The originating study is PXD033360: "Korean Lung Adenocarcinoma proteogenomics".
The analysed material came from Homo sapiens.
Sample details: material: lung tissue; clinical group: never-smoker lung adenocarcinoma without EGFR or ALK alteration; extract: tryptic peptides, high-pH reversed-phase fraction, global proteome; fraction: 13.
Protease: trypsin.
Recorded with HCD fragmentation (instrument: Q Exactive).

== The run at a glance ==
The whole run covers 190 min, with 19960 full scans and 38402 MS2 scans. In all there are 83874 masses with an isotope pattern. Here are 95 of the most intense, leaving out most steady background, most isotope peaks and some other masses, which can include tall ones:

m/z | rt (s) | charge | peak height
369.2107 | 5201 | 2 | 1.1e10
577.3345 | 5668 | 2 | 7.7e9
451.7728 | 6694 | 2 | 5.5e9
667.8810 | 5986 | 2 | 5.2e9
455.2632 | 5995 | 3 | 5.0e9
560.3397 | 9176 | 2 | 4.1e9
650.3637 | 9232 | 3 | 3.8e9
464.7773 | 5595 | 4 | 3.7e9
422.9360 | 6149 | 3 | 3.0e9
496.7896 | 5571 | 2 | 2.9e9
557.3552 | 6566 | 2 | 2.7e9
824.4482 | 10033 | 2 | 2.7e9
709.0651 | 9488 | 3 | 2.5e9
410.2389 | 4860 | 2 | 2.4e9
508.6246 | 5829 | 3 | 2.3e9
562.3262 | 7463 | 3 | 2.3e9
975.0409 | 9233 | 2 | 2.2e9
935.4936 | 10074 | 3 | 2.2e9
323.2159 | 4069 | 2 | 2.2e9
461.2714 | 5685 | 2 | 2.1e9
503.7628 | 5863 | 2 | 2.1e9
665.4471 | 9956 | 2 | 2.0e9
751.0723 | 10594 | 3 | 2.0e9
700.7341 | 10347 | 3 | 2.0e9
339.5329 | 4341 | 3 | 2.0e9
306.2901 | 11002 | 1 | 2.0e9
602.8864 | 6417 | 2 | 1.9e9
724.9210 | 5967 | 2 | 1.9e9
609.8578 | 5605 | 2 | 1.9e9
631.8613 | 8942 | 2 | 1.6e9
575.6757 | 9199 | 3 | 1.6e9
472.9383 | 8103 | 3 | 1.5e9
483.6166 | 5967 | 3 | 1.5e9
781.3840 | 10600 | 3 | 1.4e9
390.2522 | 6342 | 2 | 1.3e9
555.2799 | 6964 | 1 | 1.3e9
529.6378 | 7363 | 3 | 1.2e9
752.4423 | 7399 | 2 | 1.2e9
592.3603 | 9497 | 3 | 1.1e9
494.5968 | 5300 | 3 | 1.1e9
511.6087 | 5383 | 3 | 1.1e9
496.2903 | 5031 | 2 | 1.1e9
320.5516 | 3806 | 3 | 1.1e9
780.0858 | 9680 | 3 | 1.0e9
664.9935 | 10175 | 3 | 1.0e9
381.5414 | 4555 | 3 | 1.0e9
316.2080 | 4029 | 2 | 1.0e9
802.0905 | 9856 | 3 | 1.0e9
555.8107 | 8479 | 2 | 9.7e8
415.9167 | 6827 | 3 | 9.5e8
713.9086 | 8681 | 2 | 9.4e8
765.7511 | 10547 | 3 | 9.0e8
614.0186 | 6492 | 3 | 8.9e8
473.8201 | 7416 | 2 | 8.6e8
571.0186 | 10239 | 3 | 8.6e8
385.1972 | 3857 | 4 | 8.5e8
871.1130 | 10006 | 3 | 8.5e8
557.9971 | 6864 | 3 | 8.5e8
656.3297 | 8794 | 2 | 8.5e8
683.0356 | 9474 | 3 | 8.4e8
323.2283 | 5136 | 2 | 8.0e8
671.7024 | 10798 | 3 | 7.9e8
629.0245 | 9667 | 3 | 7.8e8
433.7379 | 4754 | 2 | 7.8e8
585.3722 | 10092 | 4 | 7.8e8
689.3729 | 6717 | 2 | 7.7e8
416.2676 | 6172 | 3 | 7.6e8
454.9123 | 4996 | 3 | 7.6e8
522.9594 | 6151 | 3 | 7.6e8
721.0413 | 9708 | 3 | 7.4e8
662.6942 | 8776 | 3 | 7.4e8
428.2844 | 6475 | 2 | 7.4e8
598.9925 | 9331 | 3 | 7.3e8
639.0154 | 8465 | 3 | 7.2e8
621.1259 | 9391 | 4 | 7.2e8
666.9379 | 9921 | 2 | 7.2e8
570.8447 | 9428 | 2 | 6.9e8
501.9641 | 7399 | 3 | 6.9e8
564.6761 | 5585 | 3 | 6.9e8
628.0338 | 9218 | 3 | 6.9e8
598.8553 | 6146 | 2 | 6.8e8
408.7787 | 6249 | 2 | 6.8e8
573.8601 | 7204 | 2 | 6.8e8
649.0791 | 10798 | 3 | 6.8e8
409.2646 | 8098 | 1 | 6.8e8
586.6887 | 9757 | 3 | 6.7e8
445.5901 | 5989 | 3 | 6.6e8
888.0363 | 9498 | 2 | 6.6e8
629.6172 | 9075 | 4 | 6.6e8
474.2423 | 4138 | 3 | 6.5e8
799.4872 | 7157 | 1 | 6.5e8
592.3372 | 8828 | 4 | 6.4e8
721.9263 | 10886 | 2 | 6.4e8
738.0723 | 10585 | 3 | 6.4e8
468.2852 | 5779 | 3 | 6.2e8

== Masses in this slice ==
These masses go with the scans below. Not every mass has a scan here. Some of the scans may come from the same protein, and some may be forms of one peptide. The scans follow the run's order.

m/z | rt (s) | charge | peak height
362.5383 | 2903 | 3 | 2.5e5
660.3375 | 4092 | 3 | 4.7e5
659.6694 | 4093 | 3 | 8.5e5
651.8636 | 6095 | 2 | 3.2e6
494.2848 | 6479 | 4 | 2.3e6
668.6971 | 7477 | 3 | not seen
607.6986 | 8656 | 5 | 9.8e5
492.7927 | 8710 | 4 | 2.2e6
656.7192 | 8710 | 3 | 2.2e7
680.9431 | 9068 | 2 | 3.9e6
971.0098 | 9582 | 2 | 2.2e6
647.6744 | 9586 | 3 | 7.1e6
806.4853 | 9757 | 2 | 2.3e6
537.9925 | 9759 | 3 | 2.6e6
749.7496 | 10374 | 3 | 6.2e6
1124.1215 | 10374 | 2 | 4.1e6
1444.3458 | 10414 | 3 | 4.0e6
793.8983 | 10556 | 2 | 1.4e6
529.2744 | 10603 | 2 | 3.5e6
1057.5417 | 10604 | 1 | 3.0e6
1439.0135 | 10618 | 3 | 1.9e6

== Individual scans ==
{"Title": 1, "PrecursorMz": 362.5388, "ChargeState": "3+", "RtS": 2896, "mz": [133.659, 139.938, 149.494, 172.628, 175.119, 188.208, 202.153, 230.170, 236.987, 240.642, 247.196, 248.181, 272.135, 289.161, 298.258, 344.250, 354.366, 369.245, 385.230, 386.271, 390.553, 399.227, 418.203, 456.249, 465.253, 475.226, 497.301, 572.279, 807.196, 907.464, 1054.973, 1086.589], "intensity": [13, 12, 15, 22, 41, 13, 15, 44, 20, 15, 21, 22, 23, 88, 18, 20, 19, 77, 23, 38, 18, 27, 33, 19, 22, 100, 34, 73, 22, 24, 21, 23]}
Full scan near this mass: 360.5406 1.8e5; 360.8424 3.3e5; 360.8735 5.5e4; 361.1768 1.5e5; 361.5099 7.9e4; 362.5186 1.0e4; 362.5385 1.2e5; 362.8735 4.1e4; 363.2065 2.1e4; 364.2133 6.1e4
Hits:
1) (+229.16)-RQPGENR (prob. 99%)
From: Vacuolar protein sorting-associated protein 33A (VPS33A, Q96AX1)
Ion assignments:
  175.12 y1
  230.17 tag ion
  272.14 y2-NH3
  289.16 y2
  386.27 b1
  399.23 b5^2
  418.20 y3
  456.25 b6^2
  475.23 y4
  497.30 b2-NH3
  572.28 y5

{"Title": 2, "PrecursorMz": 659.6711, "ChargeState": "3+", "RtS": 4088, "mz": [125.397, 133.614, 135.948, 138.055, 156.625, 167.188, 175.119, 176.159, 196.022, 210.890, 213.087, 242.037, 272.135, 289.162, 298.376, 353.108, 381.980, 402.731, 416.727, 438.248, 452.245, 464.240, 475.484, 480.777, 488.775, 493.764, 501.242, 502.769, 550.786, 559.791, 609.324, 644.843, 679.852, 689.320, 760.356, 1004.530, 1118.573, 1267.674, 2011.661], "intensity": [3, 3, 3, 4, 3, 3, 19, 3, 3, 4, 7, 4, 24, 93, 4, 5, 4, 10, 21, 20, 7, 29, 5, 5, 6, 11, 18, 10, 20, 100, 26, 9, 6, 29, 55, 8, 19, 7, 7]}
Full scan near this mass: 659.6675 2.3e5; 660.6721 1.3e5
Hits:
1) (+229.16)-RQSSGSATNVASTPDNR (prob. 99%)
From: CLIP-associating protein 1 (CLASP1, Q7Z460)
Ion assignments:
  175.12 y1
  213.09 int(PD)
  272.14 y2-NH3
  289.16 y2
  416.73 b6^2
  452.25 b7^2
  493.76 b8-H2O^2
  501.24 y4
  502.77 b8^2
  550.79 b9-H2O^2
  559.79 b9^2
  609.32 b10^2
  644.84 b11^2
  679.85 b12-NH3^2
  689.32 y6
  760.36 y7
  1004.53 b8
  1118.57 b9

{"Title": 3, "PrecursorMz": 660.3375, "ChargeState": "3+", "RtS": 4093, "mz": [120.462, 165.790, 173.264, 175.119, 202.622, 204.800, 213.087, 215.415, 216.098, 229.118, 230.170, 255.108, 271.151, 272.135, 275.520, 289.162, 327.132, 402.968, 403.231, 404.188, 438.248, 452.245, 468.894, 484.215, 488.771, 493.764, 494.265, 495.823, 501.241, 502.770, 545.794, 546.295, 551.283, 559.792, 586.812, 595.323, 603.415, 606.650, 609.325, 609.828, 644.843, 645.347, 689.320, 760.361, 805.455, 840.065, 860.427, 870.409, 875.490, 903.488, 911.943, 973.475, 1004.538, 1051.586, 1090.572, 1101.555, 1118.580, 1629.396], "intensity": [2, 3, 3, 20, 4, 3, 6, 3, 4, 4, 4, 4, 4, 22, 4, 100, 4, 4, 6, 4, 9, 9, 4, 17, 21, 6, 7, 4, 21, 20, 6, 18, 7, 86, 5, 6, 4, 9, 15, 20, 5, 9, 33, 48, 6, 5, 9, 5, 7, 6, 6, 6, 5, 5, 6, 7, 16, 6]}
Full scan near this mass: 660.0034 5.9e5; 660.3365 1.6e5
Hits:
1) (+229.16)-RQSSGSATNVASTPDNR at M+2 (prob. 99%)
From: CLIP-associating protein 1 (CLASP1, Q7Z460)
Ion assignments:
  175.12 y1
  213.09 int(PD)
  216.10 int(QS)
  230.17 tag ion
  271.15 y2-H2O
  272.14 y2-NH3
  289.16 y2
  327.13 int(PDN)
  404.19 y3
  452.25 b7^2
  484.22 y4-NH3
  493.76 b8-H2O^2
  494.27 b8-H2O^2 13C
  501.24 y4
  502.77 b8^2
  551.28 b9-NH3^2
  559.79 b9^2
  609.33 b10^2
  609.83 b10^2 13C
  644.84 b11^2
  645.35 b11^2 13C
  689.32 y6
  760.36 y7
  875.49 a7
  903.49 b7
  973.48 y9
  1004.54 b8
  1101.56 b9-NH3
  1118.58 b9

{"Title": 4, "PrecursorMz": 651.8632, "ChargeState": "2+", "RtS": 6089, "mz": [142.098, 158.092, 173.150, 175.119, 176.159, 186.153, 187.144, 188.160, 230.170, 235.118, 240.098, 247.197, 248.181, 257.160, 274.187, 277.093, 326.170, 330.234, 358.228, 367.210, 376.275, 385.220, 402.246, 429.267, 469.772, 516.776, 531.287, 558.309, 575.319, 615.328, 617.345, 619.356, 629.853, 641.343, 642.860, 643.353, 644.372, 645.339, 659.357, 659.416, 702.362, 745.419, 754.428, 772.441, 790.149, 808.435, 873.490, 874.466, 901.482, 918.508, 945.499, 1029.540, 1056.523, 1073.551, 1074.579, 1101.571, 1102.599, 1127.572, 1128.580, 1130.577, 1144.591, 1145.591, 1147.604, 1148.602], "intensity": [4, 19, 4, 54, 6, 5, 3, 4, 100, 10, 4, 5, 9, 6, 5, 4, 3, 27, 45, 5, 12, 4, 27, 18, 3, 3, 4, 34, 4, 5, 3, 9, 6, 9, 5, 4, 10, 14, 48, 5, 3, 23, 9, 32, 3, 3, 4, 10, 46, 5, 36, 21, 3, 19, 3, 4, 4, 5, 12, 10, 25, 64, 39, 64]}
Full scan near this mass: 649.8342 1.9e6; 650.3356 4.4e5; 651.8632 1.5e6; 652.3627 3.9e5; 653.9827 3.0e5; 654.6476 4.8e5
Hits:
1) (+229.16)-QAETLEQVR (prob. 99%)
From: Rab GTPase-binding effector protein 2 (RABEP2, Q9H5N1)
Ion assignments:
  158.09 y1-NH3
  175.12 y1
  230.17 tag ion
  257.16 y2-NH3
  274.19 y2
  330.23 a1
  358.23 b1
  385.22 y3-NH3
  402.25 y3
  429.27 b2
  531.29 y4
  558.31 b3
  641.34 b4-H2O
  642.86 precursor-H2O^2
  643.35 precursor-NH3^2
  644.37 y5
  659.36 b4
  745.42 y6
  754.43 b5-H2O
  772.44 b5
  873.49 a6
  874.47 y7
  901.48 b6
  945.50 y8
  1029.54 b7

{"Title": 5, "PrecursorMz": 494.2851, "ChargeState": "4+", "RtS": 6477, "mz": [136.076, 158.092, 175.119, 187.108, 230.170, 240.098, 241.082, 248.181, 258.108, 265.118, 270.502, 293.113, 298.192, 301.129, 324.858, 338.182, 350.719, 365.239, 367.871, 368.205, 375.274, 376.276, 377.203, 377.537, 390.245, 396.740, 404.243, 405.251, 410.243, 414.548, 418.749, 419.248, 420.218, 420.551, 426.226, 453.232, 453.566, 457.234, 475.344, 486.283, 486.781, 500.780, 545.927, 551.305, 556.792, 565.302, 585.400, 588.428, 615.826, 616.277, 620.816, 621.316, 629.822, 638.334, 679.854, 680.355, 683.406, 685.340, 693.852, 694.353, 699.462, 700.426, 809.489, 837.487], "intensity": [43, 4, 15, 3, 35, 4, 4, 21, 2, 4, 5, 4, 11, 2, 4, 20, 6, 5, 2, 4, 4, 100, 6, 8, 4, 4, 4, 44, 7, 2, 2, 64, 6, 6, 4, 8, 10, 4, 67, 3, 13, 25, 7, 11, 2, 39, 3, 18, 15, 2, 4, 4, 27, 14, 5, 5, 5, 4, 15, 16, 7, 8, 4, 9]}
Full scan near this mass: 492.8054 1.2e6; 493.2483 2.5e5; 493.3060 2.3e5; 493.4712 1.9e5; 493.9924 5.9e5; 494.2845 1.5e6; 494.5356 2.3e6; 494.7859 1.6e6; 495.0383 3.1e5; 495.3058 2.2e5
Hits:
1) (+229.16)-RNISHYEEQLVK(+229.16) (prob. 99%)
From: cAMP-dependent protein kinase type II-alpha regulatory subunit (PRKAR2A, P13861)
Ion assignments:
  136.08 immonium Y
  230.17 tag ion
  240.10 int(EQ-H2O)
  258.11 int(EQ)
  265.12 int(YE-CO)
  293.11 int(YE)
  301.13 int(HY)
  338.18 int(ISH)
  350.72 b4^2
  376.28 y1
  377.20 b7^3
  410.24 b5-H2O^2
  419.25 b5^2
  420.22 b8^3
  420.55 b8^3 13C
  475.34 y2
  500.78 b6^2
  556.79 b7-NH3^2
  565.30 b7^2
  585.40 a3
  588.43 y3
  620.82 b8-H2O^2
  621.32 b8-H2O^2 13C
  629.82 b8^2
  683.41 b4-NH3
  685.34 b9-NH3^2
  693.85 b9^2
  694.35 b9^2 13C
  699.46 y4-NH3
  700.43 b4
  809.49 a5
  837.49 b5

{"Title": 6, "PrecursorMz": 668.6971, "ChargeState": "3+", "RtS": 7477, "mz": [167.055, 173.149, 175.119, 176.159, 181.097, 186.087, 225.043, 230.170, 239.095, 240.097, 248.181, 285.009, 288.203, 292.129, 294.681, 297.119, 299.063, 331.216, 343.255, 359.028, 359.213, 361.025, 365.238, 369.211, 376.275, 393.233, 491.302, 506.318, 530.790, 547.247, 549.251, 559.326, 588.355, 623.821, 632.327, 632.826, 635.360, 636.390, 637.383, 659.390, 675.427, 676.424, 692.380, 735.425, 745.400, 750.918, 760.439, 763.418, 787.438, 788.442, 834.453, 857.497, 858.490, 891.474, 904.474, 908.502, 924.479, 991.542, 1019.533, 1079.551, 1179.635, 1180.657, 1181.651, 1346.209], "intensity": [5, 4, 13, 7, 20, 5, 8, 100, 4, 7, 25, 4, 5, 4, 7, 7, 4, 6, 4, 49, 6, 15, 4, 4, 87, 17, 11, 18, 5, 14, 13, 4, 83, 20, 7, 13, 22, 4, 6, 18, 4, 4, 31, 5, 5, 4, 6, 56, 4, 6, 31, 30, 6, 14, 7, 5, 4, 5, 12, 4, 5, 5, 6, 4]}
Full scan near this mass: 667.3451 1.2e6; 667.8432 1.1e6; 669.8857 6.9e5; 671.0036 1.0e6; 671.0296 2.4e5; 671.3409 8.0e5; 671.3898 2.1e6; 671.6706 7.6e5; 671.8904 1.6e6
Hits:
1) (+229.16)-YLEGAAGQQPTAPDK(+229.16) (prob. 99%)
From: Sodium-dependent phosphate transport protein 2B (SLC34A2, O95436)
Ion assignments:
  186.09 int(GQ)
  230.17 tag ion
  294.68 y3^2
  365.24 a1
  376.28 y1
  393.23 b1
  491.30 y2
  506.32 b2
  588.36 y3
  635.36 b3
  659.39 y4
  692.38 b4
  735.43 a5
  745.40 b5-H2O
  760.44 y5
  763.42 b5
  834.45 b6
  857.50 y6
  891.47 b7
  991.54 a8
  1019.53 b8

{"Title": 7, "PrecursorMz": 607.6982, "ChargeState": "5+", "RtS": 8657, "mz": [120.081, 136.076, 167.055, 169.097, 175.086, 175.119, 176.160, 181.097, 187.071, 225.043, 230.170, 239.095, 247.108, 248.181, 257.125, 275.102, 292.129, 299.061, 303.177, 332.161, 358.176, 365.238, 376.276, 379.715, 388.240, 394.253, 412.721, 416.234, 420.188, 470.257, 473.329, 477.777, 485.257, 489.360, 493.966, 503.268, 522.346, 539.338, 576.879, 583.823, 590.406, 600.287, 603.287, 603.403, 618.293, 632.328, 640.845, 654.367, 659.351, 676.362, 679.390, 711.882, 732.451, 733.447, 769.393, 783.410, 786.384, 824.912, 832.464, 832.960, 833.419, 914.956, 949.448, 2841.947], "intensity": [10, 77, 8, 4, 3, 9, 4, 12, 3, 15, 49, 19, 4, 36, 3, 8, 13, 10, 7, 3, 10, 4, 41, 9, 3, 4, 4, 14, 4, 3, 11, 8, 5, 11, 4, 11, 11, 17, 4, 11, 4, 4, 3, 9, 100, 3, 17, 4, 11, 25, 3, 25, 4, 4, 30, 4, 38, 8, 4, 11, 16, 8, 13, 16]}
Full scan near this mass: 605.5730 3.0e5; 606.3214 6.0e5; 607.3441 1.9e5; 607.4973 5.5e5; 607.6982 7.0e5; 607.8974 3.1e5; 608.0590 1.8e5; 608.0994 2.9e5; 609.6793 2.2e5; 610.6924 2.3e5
Hits:
1) (+229.16)-GESDPAYQQYQDAANNLREDYK(+229.16) at M+1 (prob. 99%)
From: Protein disulfide-isomerase A4 (PDIA4, P13667)
Ion assignments:
  136.08 immonium Y
  169.10 int(PA)
  187.07 int(DA)
  230.17 tag ion
  257.13 int(QQ)
  292.13 int(YQ)
  332.16 int(PAY)
  376.28 y1
  388.24 a2
  416.23 b2
  420.19 int(YQQ)
  470.26 y5^2
  485.26 b3-H2O
  503.27 b3
  539.34 y2
  583.82 y7^2
  600.29 b4-H2O
  618.29 b4
  632.33 y8-NH3^2
  640.85 y8^2
  654.37 y3
  676.36 y9^2
  711.88 y10^2
  769.39 y11^2
  783.41 y4
  786.38 b6
  824.91 y12-NH3^2
  833.42 y12^2
  914.96 y13^2
  949.45 b7

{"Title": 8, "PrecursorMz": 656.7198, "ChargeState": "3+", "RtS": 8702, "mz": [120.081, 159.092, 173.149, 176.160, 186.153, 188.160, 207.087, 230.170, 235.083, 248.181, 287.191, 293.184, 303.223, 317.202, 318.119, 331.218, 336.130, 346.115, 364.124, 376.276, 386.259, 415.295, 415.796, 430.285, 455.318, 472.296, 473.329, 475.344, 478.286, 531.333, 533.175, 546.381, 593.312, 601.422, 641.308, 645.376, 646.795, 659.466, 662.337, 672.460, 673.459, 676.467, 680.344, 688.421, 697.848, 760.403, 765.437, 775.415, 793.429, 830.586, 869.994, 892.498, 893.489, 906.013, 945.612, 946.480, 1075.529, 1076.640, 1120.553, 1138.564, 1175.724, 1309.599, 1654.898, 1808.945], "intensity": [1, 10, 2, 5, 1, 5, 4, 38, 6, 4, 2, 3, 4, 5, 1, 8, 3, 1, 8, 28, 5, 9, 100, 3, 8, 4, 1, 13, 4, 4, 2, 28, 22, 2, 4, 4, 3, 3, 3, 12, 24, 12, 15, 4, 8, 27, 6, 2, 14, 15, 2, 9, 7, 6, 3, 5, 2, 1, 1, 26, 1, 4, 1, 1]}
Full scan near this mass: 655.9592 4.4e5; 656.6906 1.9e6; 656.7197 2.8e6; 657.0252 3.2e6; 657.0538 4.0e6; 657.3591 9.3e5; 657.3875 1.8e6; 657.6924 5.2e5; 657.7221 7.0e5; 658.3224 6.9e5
Hits:
1) (+229.16)-TFDSIVMDPK(+229.16)K(+229.16) (prob. 99%)
From: Protein disulfide-isomerase A4 (PDIA4, P13667)
Ion assignments:
  120.08 immonium F
  230.17 tag ion
  303.22 a1
  331.22 b1
  376.28 y1
  415.80 y3^2
  455.32 int(PK(+229.16))
  478.29 b2
  593.31 b3
  662.34 b4-H2O
  680.34 b4
  688.42 y8^2
  765.44 a5
  775.42 b5-H2O
  793.43 b5
  830.59 y3
  892.50 b6
  945.61 y4
  1120.55 b8-H2O
  1138.56 b8
  1175.72 y6

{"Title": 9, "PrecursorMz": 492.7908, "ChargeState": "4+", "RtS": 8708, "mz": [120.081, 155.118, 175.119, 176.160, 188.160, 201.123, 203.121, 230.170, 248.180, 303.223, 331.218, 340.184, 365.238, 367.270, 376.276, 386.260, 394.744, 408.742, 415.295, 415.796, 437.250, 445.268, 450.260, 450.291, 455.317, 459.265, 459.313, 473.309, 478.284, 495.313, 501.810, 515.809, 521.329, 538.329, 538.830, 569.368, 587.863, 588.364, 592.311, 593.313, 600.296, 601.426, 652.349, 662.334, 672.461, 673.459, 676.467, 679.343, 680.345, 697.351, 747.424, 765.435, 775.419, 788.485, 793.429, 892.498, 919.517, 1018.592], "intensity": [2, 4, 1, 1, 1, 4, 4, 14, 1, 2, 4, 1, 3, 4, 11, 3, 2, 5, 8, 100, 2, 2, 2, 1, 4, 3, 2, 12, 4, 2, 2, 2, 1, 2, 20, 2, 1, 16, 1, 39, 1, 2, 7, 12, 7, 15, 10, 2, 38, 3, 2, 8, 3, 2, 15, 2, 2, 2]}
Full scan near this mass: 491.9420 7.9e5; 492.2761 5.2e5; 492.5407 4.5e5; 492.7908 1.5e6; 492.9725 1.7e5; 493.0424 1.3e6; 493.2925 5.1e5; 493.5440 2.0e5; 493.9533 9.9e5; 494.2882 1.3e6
The same neutral mass as scan 8, in a different charge state and at about the same time. Shared peaks include scan 8's b1, b2, b3, b4, b5, b6, y1 and y3^2.
Hits:
1) (+229.16)-TFDSIVMDPK(+229.16)K(+229.16) (prob. 99%)
From: Protein disulfide-isomerase A4 (PDIA4, P13667)
Ion assignments:
  120.08 immonium F
  201.12 int(SI)
  230.17 tag ion
  303.22 a1
  331.22 b1
  367.27 y2^2
  376.28 y1
  415.80 y3^2
  450.29 a2
  455.32 int(PK(+229.16))
  473.31 y4^2
  478.28 b2
  538.83 y5^2
  588.36 y6^2
  593.31 b3
  652.35 a4
  662.33 b4-H2O
  680.35 b4
  765.44 a5
  775.42 b5-H2O
  793.43 b5
  892.50 b6

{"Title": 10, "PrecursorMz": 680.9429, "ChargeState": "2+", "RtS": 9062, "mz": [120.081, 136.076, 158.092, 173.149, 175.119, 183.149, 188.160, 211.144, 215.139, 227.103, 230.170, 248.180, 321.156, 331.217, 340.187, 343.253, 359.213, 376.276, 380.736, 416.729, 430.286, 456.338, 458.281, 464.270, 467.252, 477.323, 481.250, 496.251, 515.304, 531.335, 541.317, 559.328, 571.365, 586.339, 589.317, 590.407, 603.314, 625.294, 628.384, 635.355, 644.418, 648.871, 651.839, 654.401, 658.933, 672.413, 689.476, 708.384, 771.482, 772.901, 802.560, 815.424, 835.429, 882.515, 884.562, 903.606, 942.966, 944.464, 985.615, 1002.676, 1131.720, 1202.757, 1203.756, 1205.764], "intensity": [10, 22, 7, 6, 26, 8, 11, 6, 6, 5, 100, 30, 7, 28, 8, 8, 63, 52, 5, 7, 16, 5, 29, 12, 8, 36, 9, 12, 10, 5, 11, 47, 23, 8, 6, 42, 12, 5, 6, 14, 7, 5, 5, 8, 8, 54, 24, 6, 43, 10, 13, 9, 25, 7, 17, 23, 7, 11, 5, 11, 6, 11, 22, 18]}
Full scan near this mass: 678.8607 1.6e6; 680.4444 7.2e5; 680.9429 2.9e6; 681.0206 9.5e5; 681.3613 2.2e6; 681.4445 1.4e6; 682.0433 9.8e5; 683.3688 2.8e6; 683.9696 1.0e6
Hits:
1) (+229.16)-EVTLVLTK(+229.16) (prob. 99%)
From: Protein disulfide-isomerase A4 (PDIA4, P13667)
Ion assignments:
  215.14 int(TL)
  230.17 tag ion
  331.22 a1
  359.21 b1
  376.28 y1
  430.29 a2
  458.28 b2
  477.32 y2
  531.34 a3
  541.32 b3-H2O
  559.33 b3
  590.41 y3
  644.42 a4
  654.40 b4-H2O
  672.41 b4
  689.48 y4
  771.48 b5
  802.56 y5
  884.56 b6
  903.61 y6
  985.62 b7
  1002.68 y7

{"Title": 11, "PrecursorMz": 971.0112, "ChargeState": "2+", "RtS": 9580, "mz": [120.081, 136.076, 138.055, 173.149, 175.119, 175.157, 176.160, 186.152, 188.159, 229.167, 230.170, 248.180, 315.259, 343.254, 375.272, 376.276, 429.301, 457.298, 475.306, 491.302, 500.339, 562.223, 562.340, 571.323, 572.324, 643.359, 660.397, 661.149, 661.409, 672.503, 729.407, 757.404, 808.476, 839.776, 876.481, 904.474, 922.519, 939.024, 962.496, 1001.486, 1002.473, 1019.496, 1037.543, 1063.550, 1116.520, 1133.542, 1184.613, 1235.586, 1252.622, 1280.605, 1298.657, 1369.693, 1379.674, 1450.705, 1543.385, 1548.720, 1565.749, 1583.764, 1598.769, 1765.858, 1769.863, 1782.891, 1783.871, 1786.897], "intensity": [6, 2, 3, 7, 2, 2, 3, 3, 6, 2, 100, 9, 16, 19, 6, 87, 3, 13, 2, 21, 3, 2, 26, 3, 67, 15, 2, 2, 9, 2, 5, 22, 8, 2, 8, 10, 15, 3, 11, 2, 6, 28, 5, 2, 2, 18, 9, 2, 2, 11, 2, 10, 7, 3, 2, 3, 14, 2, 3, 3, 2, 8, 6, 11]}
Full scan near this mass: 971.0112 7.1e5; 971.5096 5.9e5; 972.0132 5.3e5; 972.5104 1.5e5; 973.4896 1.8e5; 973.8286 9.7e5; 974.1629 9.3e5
Hits:
1) (+229.16)-LNDANFDNFVADK(+229.16) (prob. 99%)
From: Protein disulfide-isomerase A4 (PDIA4, P13667)
Ion assignments:
  120.08 immonium F
  230.17 tag ion
  315.26 a1
  343.25 b1
  376.28 y1
  429.30 a2
  457.30 b2
  491.30 y2
  562.34 y3
  572.32 b3
  643.36 b4
  661.41 y4
  729.41 a5
  757.40 b5
  808.48 y5
  876.48 a6
  904.47 b6
  922.52 y6
  962.50 precursor-NH3^2
  1001.49 b7-H2O
  1002.47 b7-NH3
  1019.50 b7
  1037.54 y7
  1116.52 b8-NH3
  1133.54 b8
  1184.61 y8
  1252.62 a9
  1280.61 b9
  1298.66 y9
  1369.69 y10
  1379.67 b10
  1450.71 b11
  1548.72 b12-NH3
  1565.75 b12
  1598.77 y12

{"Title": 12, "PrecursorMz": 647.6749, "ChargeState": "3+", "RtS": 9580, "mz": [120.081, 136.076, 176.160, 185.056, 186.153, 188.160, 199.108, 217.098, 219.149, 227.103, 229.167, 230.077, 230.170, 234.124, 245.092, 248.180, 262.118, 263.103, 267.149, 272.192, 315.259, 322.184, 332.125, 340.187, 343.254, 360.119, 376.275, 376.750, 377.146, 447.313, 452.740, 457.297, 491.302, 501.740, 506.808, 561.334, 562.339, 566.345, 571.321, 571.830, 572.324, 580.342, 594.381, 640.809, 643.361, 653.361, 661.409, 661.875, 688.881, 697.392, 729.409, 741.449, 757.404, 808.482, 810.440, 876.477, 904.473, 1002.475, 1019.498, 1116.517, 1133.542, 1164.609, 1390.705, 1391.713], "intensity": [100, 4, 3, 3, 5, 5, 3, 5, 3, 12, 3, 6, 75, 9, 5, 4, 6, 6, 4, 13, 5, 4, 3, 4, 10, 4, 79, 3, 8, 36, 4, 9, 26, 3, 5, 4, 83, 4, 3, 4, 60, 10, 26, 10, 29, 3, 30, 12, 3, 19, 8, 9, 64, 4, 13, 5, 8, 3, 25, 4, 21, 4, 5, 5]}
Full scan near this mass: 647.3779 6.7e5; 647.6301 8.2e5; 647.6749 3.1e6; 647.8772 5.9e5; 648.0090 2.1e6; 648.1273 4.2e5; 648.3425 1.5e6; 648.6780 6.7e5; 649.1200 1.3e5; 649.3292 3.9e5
The same neutral mass as scan 11, at another charge and at about the same time. Shared peaks include scan 11's b6, b7, b8, y1, y2, y3, y4 and y5.
Hits:
1) (+229.16)-LNDANFDNFVADK(+229.16) (prob. 99%)
From: Protein disulfide-isomerase A4 (PDIA4, P13667)
Ion assignments:
  120.08 immonium F
  230.08 int(ND)
  230.17 tag ion
  234.12 int(NF-CO)
  262.12 int(NF)
  263.10 int(FD)
  315.26 a1
  343.25 b1
  376.28 y1
  377.15 int(NFD)
  457.30 b2
  491.30 y2
  562.34 y3
  572.32 b3
  643.36 b4
  661.41 y4
  729.41 a5
  757.40 b5
  808.48 y5
  876.48 a6
  904.47 b6
  1002.48 b7-NH3
  1019.50 b7
  1116.52 b8-NH3
  1133.54 b8

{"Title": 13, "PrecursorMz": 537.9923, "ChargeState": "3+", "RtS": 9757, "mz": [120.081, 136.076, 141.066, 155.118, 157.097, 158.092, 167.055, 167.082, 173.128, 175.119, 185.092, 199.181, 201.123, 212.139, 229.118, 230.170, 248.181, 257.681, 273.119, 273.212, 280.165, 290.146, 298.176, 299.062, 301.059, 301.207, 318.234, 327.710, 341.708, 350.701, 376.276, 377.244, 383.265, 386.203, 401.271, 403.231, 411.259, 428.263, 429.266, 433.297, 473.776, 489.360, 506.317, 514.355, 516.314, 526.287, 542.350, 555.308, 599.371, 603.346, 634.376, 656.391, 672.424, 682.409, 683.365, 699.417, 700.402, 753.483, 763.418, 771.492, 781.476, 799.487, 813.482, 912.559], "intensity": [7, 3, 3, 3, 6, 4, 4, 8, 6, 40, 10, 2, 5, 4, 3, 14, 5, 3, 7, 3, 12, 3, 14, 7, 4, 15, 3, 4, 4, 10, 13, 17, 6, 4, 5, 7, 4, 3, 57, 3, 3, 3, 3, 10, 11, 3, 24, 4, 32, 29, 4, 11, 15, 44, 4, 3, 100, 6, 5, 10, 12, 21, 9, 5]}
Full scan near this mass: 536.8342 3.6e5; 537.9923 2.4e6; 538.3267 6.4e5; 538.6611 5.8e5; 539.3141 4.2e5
Hits:
1) (+229.16)-AQIGTVLPSLIDR (prob. 99%)
From: CLIP-associating protein 1 (CLASP1, Q7Z460)
Ion assignments:
  157.10 int(PS-CO)
  158.09 y1-NH3
  167.08 int(PS-H2O)
  173.13 int(TV-CO)
  175.12 y1
  185.09 int(PS)
  201.12 int(TV)
  229.12 int(ID)
  230.17 tag ion
  273.12 y2-NH3
  273.21 a1
  280.17 int(LPS-H2O)
  290.15 y2
  298.18 int(LPS)
  301.21 b1
  350.70 y6^2
  386.20 y3-NH3
  401.27 a2
  403.23 y3
  411.26 b2-H2O
  429.27 b2
  514.36 a3
  516.31 y4
  526.29 int(PSLID)
  542.35 b3
  599.37 b4
  603.35 y5
  656.39 y12^2
  682.41 b5-H2O
  683.37 y6-NH3
  700.40 y6
  771.49 a6
  781.48 b6-H2O
  799.49 b6
  813.48 y7

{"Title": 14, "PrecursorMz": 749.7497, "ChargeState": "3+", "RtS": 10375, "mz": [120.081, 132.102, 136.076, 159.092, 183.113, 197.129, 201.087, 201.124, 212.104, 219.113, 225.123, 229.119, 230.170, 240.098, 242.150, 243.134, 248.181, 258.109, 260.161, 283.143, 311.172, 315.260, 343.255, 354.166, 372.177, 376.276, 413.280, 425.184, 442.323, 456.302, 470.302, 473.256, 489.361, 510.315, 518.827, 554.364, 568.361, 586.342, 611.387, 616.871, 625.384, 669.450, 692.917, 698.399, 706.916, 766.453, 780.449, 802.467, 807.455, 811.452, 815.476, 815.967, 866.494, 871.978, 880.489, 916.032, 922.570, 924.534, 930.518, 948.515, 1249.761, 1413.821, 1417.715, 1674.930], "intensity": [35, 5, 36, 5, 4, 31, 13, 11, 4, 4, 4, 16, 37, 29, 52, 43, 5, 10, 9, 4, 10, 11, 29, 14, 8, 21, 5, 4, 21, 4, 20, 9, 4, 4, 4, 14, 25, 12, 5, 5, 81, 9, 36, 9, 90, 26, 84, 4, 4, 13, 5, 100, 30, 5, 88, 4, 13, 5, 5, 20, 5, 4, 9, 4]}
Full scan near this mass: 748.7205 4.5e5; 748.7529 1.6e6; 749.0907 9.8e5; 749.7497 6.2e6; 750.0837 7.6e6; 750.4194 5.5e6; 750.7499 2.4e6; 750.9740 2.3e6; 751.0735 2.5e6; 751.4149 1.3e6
Hits:
1) (+229.16)-LVLNRNPVNYFAEVEQI (prob. 50%)
2) (+229.16)-LVLNRNPVNYFAEVEQL (prob. 50%)
These differ only by I and L, which have the same mass.
From: Catalase (CAT, P04040)
Ion assignments for the first candidate:
  120.08 immonium F
  132.10 y1
  136.08 immonium Y
  197.13 int(PV)
  201.09 int(AE)
  201.12 int(EV-CO)
  212.10 int(NP)
  219.11 int(FA)
  229.12 int(EV)
  230.17 tag ion
  240.10 int(EQ-H2O)
  242.15 y2-H2O
  243.13 y2-NH3
  258.11 int(EQ)
  260.16 y2
  311.17 int(NPV)
  315.26 a1
  343.26 b1
  372.18 y3-NH3
  413.28 b5^2
  425.18 int(NYF)
  442.32 b2
  470.30 b6^2
  510.32 b7-NH3^2
  518.83 b7^2
  568.36 b8^2
  616.87 b9-NH3^2
  625.38 b9^2
  669.45 b4
  698.40 b10-NH3^2
  706.92 b10^2
  780.45 b11^2
  807.46 b12-NH3^2
  815.97 b12^2
  871.98 b13-NH3^2
  880.49 b13^2
  922.57 b6-NH3
  1249.76 b9

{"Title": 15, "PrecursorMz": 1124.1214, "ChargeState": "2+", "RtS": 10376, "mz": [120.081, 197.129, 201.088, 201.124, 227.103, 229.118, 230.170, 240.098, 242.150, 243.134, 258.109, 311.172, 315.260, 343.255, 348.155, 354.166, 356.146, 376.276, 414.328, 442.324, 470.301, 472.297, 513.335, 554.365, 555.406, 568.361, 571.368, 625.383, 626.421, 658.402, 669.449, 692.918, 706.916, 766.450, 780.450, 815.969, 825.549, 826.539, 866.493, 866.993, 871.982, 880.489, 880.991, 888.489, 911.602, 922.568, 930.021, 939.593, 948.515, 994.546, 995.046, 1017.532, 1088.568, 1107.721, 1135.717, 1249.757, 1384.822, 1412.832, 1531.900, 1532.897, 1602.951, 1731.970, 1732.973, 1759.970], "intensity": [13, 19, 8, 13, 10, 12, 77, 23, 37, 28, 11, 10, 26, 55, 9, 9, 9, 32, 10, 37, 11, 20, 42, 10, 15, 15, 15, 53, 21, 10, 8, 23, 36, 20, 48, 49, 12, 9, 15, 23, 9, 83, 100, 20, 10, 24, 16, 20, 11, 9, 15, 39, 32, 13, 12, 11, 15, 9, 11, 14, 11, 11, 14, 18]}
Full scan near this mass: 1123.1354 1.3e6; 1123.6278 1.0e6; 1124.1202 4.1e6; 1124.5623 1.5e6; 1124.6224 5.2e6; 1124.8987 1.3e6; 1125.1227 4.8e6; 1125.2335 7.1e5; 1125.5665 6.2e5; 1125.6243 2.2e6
Hits:
1) (+229.16)-LVLNRNPVNYFAEVEQI (prob. 50%)
2) (+229.16)-LVLNRNPVNYFAEVEQL (prob. 50%)
These differ only by I and L, which have the same mass.
From: Catalase (CAT, P04040)
Ion assignments for the first candidate:
  120.08 immonium F
  197.13 int(PV)
  201.09 int(AE)
  201.12 int(EV-CO)
  229.12 int(EV)
  230.17 tag ion
  240.10 int(EQ-H2O)
  242.15 y2-H2O
  243.13 y2-NH3
  258.11 int(EQ)
  311.17 int(NPV)
  315.26 a1
  343.26 b1
  348.16 int(FAE)
  414.33 a2
  442.32 b2
  555.41 b3
  568.36 b8^2
  625.38 b9^2
  669.45 b4
  706.92 b10^2
  780.45 b11^2
  815.97 b12^2
  825.55 b5
  871.98 b13-NH3^2
  880.49 b13^2
  880.99 b13^2 13C
  911.60 a6
  922.57 b6-NH3
  930.02 b14^2
  939.59 b6
  994.55 b15^2
  995.05 b15^2 13C
  1107.72 a8
  1135.72 b8
  1249.76 b9
  1384.82 a10
  1412.83 b10
  1731.97 a13
  1732.97 a13 13C
  1759.97 b13

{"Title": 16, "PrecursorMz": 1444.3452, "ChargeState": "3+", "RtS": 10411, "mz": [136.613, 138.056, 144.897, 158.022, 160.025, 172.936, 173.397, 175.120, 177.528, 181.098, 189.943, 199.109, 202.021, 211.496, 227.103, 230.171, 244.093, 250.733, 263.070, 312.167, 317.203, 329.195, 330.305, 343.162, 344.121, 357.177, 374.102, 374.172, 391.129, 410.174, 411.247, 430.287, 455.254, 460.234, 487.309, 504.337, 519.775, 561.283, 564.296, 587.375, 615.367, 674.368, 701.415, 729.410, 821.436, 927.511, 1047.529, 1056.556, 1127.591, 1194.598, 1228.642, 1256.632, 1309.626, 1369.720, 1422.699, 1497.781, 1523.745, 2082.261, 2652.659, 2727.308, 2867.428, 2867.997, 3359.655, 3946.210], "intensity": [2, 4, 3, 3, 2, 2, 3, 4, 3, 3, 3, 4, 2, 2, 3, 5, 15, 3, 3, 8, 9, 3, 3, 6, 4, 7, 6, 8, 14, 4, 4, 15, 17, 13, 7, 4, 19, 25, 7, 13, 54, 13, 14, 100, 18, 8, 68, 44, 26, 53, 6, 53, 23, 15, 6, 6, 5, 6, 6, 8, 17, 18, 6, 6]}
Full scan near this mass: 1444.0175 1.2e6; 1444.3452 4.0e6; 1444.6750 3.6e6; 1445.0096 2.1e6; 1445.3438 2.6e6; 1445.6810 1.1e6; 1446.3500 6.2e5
Hits:
1) (+229.16)-SLGQNPTEAELQDM(+15.99)INEVDADGNGTIDFPEFLTM(+15.99)MAR (prob. 30%)
2) (+229.16)-SLGQNPTEAELQDMINEVDADGNGTIDFPEFLTM(+15.99)M(+15.99)AR (prob. 30%)
3) (+229.16)-SLGQNPTEAELQDM(+15.99)INEVDADGNGTIDFPEFLTMM(+15.99)AR (prob. 25%)
The site of the modification is ambiguous.
From: Calmodulin-1 (CALM1, P0DP23)
Ion assignments for the first candidate:
  175.12 y1
  181.10 int(PT-H2O)
  199.11 int(PT)
  227.10 int(PE)
  230.17 tag ion
  244.09 int(QD)
  263.07 int(DM(+15.99))
  317.20 b1
  343.16 int(NEV)
  344.12 int(DGNG)
  357.18 int(LQD)
  374.17 int(FPE)
  391.13 int(QDM(+15.99))
  430.29 b2
  460.23 y4-CH4SO
  487.31 b3
  561.28 y5-CH4SO
  587.38 a4
  615.37 b4
  674.37 y6-CH4SO
  701.42 a5
  729.41 b5
  821.44 y7-CH4SO
  927.51 b7
  1047.53 y9-CH4SO
  1056.56 b8
  1127.59 b9
  1194.60 y10-CH4SO
  1228.64 a10
  1256.63 b10
  1309.63 y11-CH4SO
  1369.72 b11
  1497.78 b12

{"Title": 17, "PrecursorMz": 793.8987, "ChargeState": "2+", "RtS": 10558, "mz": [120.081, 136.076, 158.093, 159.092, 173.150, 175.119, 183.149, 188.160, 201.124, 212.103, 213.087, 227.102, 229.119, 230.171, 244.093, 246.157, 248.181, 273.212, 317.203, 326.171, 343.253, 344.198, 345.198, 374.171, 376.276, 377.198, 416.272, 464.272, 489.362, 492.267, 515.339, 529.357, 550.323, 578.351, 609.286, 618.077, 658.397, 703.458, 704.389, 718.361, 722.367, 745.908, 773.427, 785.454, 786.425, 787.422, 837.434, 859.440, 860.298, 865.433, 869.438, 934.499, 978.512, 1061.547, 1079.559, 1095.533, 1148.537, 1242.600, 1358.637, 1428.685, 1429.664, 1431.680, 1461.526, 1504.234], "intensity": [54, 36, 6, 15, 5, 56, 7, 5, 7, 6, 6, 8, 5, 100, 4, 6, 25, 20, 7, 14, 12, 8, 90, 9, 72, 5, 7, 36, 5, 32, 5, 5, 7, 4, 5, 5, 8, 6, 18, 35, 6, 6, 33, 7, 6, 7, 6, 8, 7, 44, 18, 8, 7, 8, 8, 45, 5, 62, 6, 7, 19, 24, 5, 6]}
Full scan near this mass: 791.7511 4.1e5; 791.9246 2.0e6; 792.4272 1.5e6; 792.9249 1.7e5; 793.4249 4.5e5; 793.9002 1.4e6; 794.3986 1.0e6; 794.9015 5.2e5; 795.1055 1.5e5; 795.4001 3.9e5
Hits:
1) (+229.16)-DFPEFLTMMAR (prob. 99%)
From: Calmodulin-1 (CALM1, P0DP23)
Ion assignments:
  120.08 immonium F
  158.09 y1-NH3
  175.12 y1
  227.10 int(PE)
  230.17 tag ion
  246.16 y2
  317.20 a1
  345.20 b1
  374.17 int(FPE)
  377.20 y3
  464.27 a2
  492.27 b2
  609.29 y5
  718.36 b4
  722.37 y6
  837.43 a5
  865.43 b5
  869.44 y7
  978.51 b6
  1061.55 b7-H2O
  1079.56 b7
  1095.53 y9
  1242.60 y10

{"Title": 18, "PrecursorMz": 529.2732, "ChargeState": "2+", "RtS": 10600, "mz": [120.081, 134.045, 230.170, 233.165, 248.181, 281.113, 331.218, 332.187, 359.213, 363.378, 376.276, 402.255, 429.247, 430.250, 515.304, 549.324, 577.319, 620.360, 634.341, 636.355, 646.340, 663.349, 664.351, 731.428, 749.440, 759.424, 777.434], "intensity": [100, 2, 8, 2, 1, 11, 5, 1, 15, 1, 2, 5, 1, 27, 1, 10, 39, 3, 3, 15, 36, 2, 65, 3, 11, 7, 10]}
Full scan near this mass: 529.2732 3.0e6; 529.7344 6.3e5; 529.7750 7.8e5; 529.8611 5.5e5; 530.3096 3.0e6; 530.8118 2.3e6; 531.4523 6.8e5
Hits:
1) (+229.16)-EAFSLFD (prob. 99%)
From: Calmodulin-1 (CALM1, P0DP23) (or a close relative)
Ion assignments:
  120.08 immonium F
  134.05 y1
  230.17 tag ion
  281.11 y2
  331.22 a1
  359.21 b1
  402.26 a2
  430.25 b2
  549.32 a3
  577.32 b3
  636.36 a4
  646.34 b4-H2O
  664.35 b4
  749.44 a5
  759.42 b5-H2O
  777.43 b5

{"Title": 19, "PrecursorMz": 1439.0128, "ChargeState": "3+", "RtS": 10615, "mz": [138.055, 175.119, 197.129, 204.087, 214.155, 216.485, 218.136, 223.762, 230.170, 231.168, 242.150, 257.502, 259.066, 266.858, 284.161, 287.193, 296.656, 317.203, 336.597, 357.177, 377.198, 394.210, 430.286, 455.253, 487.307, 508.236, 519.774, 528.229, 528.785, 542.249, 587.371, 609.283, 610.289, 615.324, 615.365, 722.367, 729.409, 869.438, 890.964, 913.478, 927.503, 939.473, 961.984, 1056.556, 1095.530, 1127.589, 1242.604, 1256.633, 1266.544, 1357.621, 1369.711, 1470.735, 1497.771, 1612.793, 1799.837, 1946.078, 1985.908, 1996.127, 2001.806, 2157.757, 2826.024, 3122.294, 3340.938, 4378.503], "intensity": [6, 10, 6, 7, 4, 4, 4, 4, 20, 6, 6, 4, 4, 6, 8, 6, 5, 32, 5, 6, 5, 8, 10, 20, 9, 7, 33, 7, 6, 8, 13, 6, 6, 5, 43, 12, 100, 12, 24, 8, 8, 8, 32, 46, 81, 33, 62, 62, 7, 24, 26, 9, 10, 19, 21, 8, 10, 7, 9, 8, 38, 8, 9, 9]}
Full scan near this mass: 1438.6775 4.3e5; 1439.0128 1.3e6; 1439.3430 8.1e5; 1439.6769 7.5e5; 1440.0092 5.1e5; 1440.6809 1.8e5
Relative to scan 17, the neutral mass is about 2728.23 Da heavier. Shared peaks include that scan's y1, y3, y5, y6, y7, y9 and y10.
Hits:
1) (+229.16)-SLGQNPTEAELQDM(+15.99)INEVDADGNGTIDFPEFLTMMAR (prob. 99%)
From: Calmodulin-1 (CALM1, P0DP23)
Ion assignments:
  175.12 y1
  214.16 int(LQ-CO)
  230.17 tag ion
  242.15 int(LQ)
  317.20 b1
  357.18 int(LQD)
  377.20 y3
  430.29 b2
  487.31 b3
  508.24 y4
  528.23 int(PTEAE)
  587.37 a4
  609.28 y5
  615.37 b4
  722.37 y6
  729.41 b5
  869.44 y7
  927.50 b7
  1056.56 b8
  1095.53 y9
  1127.59 b9
  1242.60 y10
  1256.63 b10
  1357.62 y11
  1369.71 b11
  1497.77 b12
  1612.79 b13
  1799.84 y16
  1985.91 y18

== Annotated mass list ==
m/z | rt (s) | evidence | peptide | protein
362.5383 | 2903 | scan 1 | (+229.16)-RQPGENR | VPS33A
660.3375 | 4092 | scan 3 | (+229.16)-RQSSGSATNVASTPDNR at M+2 | CLASP1
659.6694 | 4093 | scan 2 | (+229.16)-RQSSGSATNVASTPDNR | CLASP1
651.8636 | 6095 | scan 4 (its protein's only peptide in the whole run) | (+229.16)-QAETLEQVR | RABEP2 (rests on one peptide)
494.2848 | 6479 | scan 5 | (+229.16)-RNISHYEEQLVK(+229.16) | PRKAR2A
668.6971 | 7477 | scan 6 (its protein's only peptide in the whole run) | (+229.16)-YLEGAAGQQPTAPDK(+229.16) | SLC34A2 (rests on one peptide)
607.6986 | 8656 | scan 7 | (+229.16)-GESDPAYQQYQDAANNLREDYK(+229.16) at M+1 | PDIA4
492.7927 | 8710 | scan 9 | (+229.16)-TFDSIVMDPK(+229.16)K(+229.16) | PDIA4
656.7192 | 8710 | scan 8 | (+229.16)-TFDSIVMDPK(+229.16)K(+229.16) | PDIA4
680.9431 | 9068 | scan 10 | (+229.16)-EVTLVLTK(+229.16) | PDIA4
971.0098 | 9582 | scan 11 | (+229.16)-LNDANFDNFVADK(+229.16) | PDIA4
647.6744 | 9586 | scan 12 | (+229.16)-LNDANFDNFVADK(+229.16) | PDIA4
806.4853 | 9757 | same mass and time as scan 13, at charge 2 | (+229.16)-AQIGTVLPSLIDR | CLASP1
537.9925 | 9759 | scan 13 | (+229.16)-AQIGTVLPSLIDR | CLASP1
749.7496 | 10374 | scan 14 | (+229.16)-LVLNRNPVNYFAEVEQI (I or L uncertain) | CAT
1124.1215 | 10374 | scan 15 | (+229.16)-LVLNRNPVNYFAEVEQI (I or L uncertain) | CAT
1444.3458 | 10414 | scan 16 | (+229.16)-SLGQNPTEAELQDM(+15.99)INEVDADGNGTIDFPEFLTM(+15.99)MAR (site uncertain) | CALM1
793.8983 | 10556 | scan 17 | (+229.16)-DFPEFLTMMAR | CALM1
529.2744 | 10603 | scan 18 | (+229.16)-EAFSLFD | CALM1 (or a close relative)
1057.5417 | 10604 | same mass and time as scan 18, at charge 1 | (+229.16)-EAFSLFD | CALM1 (or a close relative)
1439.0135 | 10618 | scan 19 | (+229.16)-SLGQNPTEAELQDM(+15.99)INEVDADGNGTIDFPEFLTMMAR | CALM1

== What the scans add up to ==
- Scans 2, 3 and 13: 2 peptides of CLIP-associating protein 1 (CLASP1, Q7Z460). These scans cover residues 87-99 and 644-660 of its 1538 residues.
- Scans 7, 8, 9, 10, 11 and 12: 4 peptides of Protein disulfide-isomerase A4 (PDIA4, P13667). These scans cover residues 67-79, 177-184, 314-335 and 534-544 of its 645 residues.
- Scans 16, 17, 18 and 19: 3 peptides of Calmodulin-1 (CALM1, P0DP23). These scans cover residues 15-21 and 39-75 of its 149 residues. 1 of the peptides could also come from a close relative.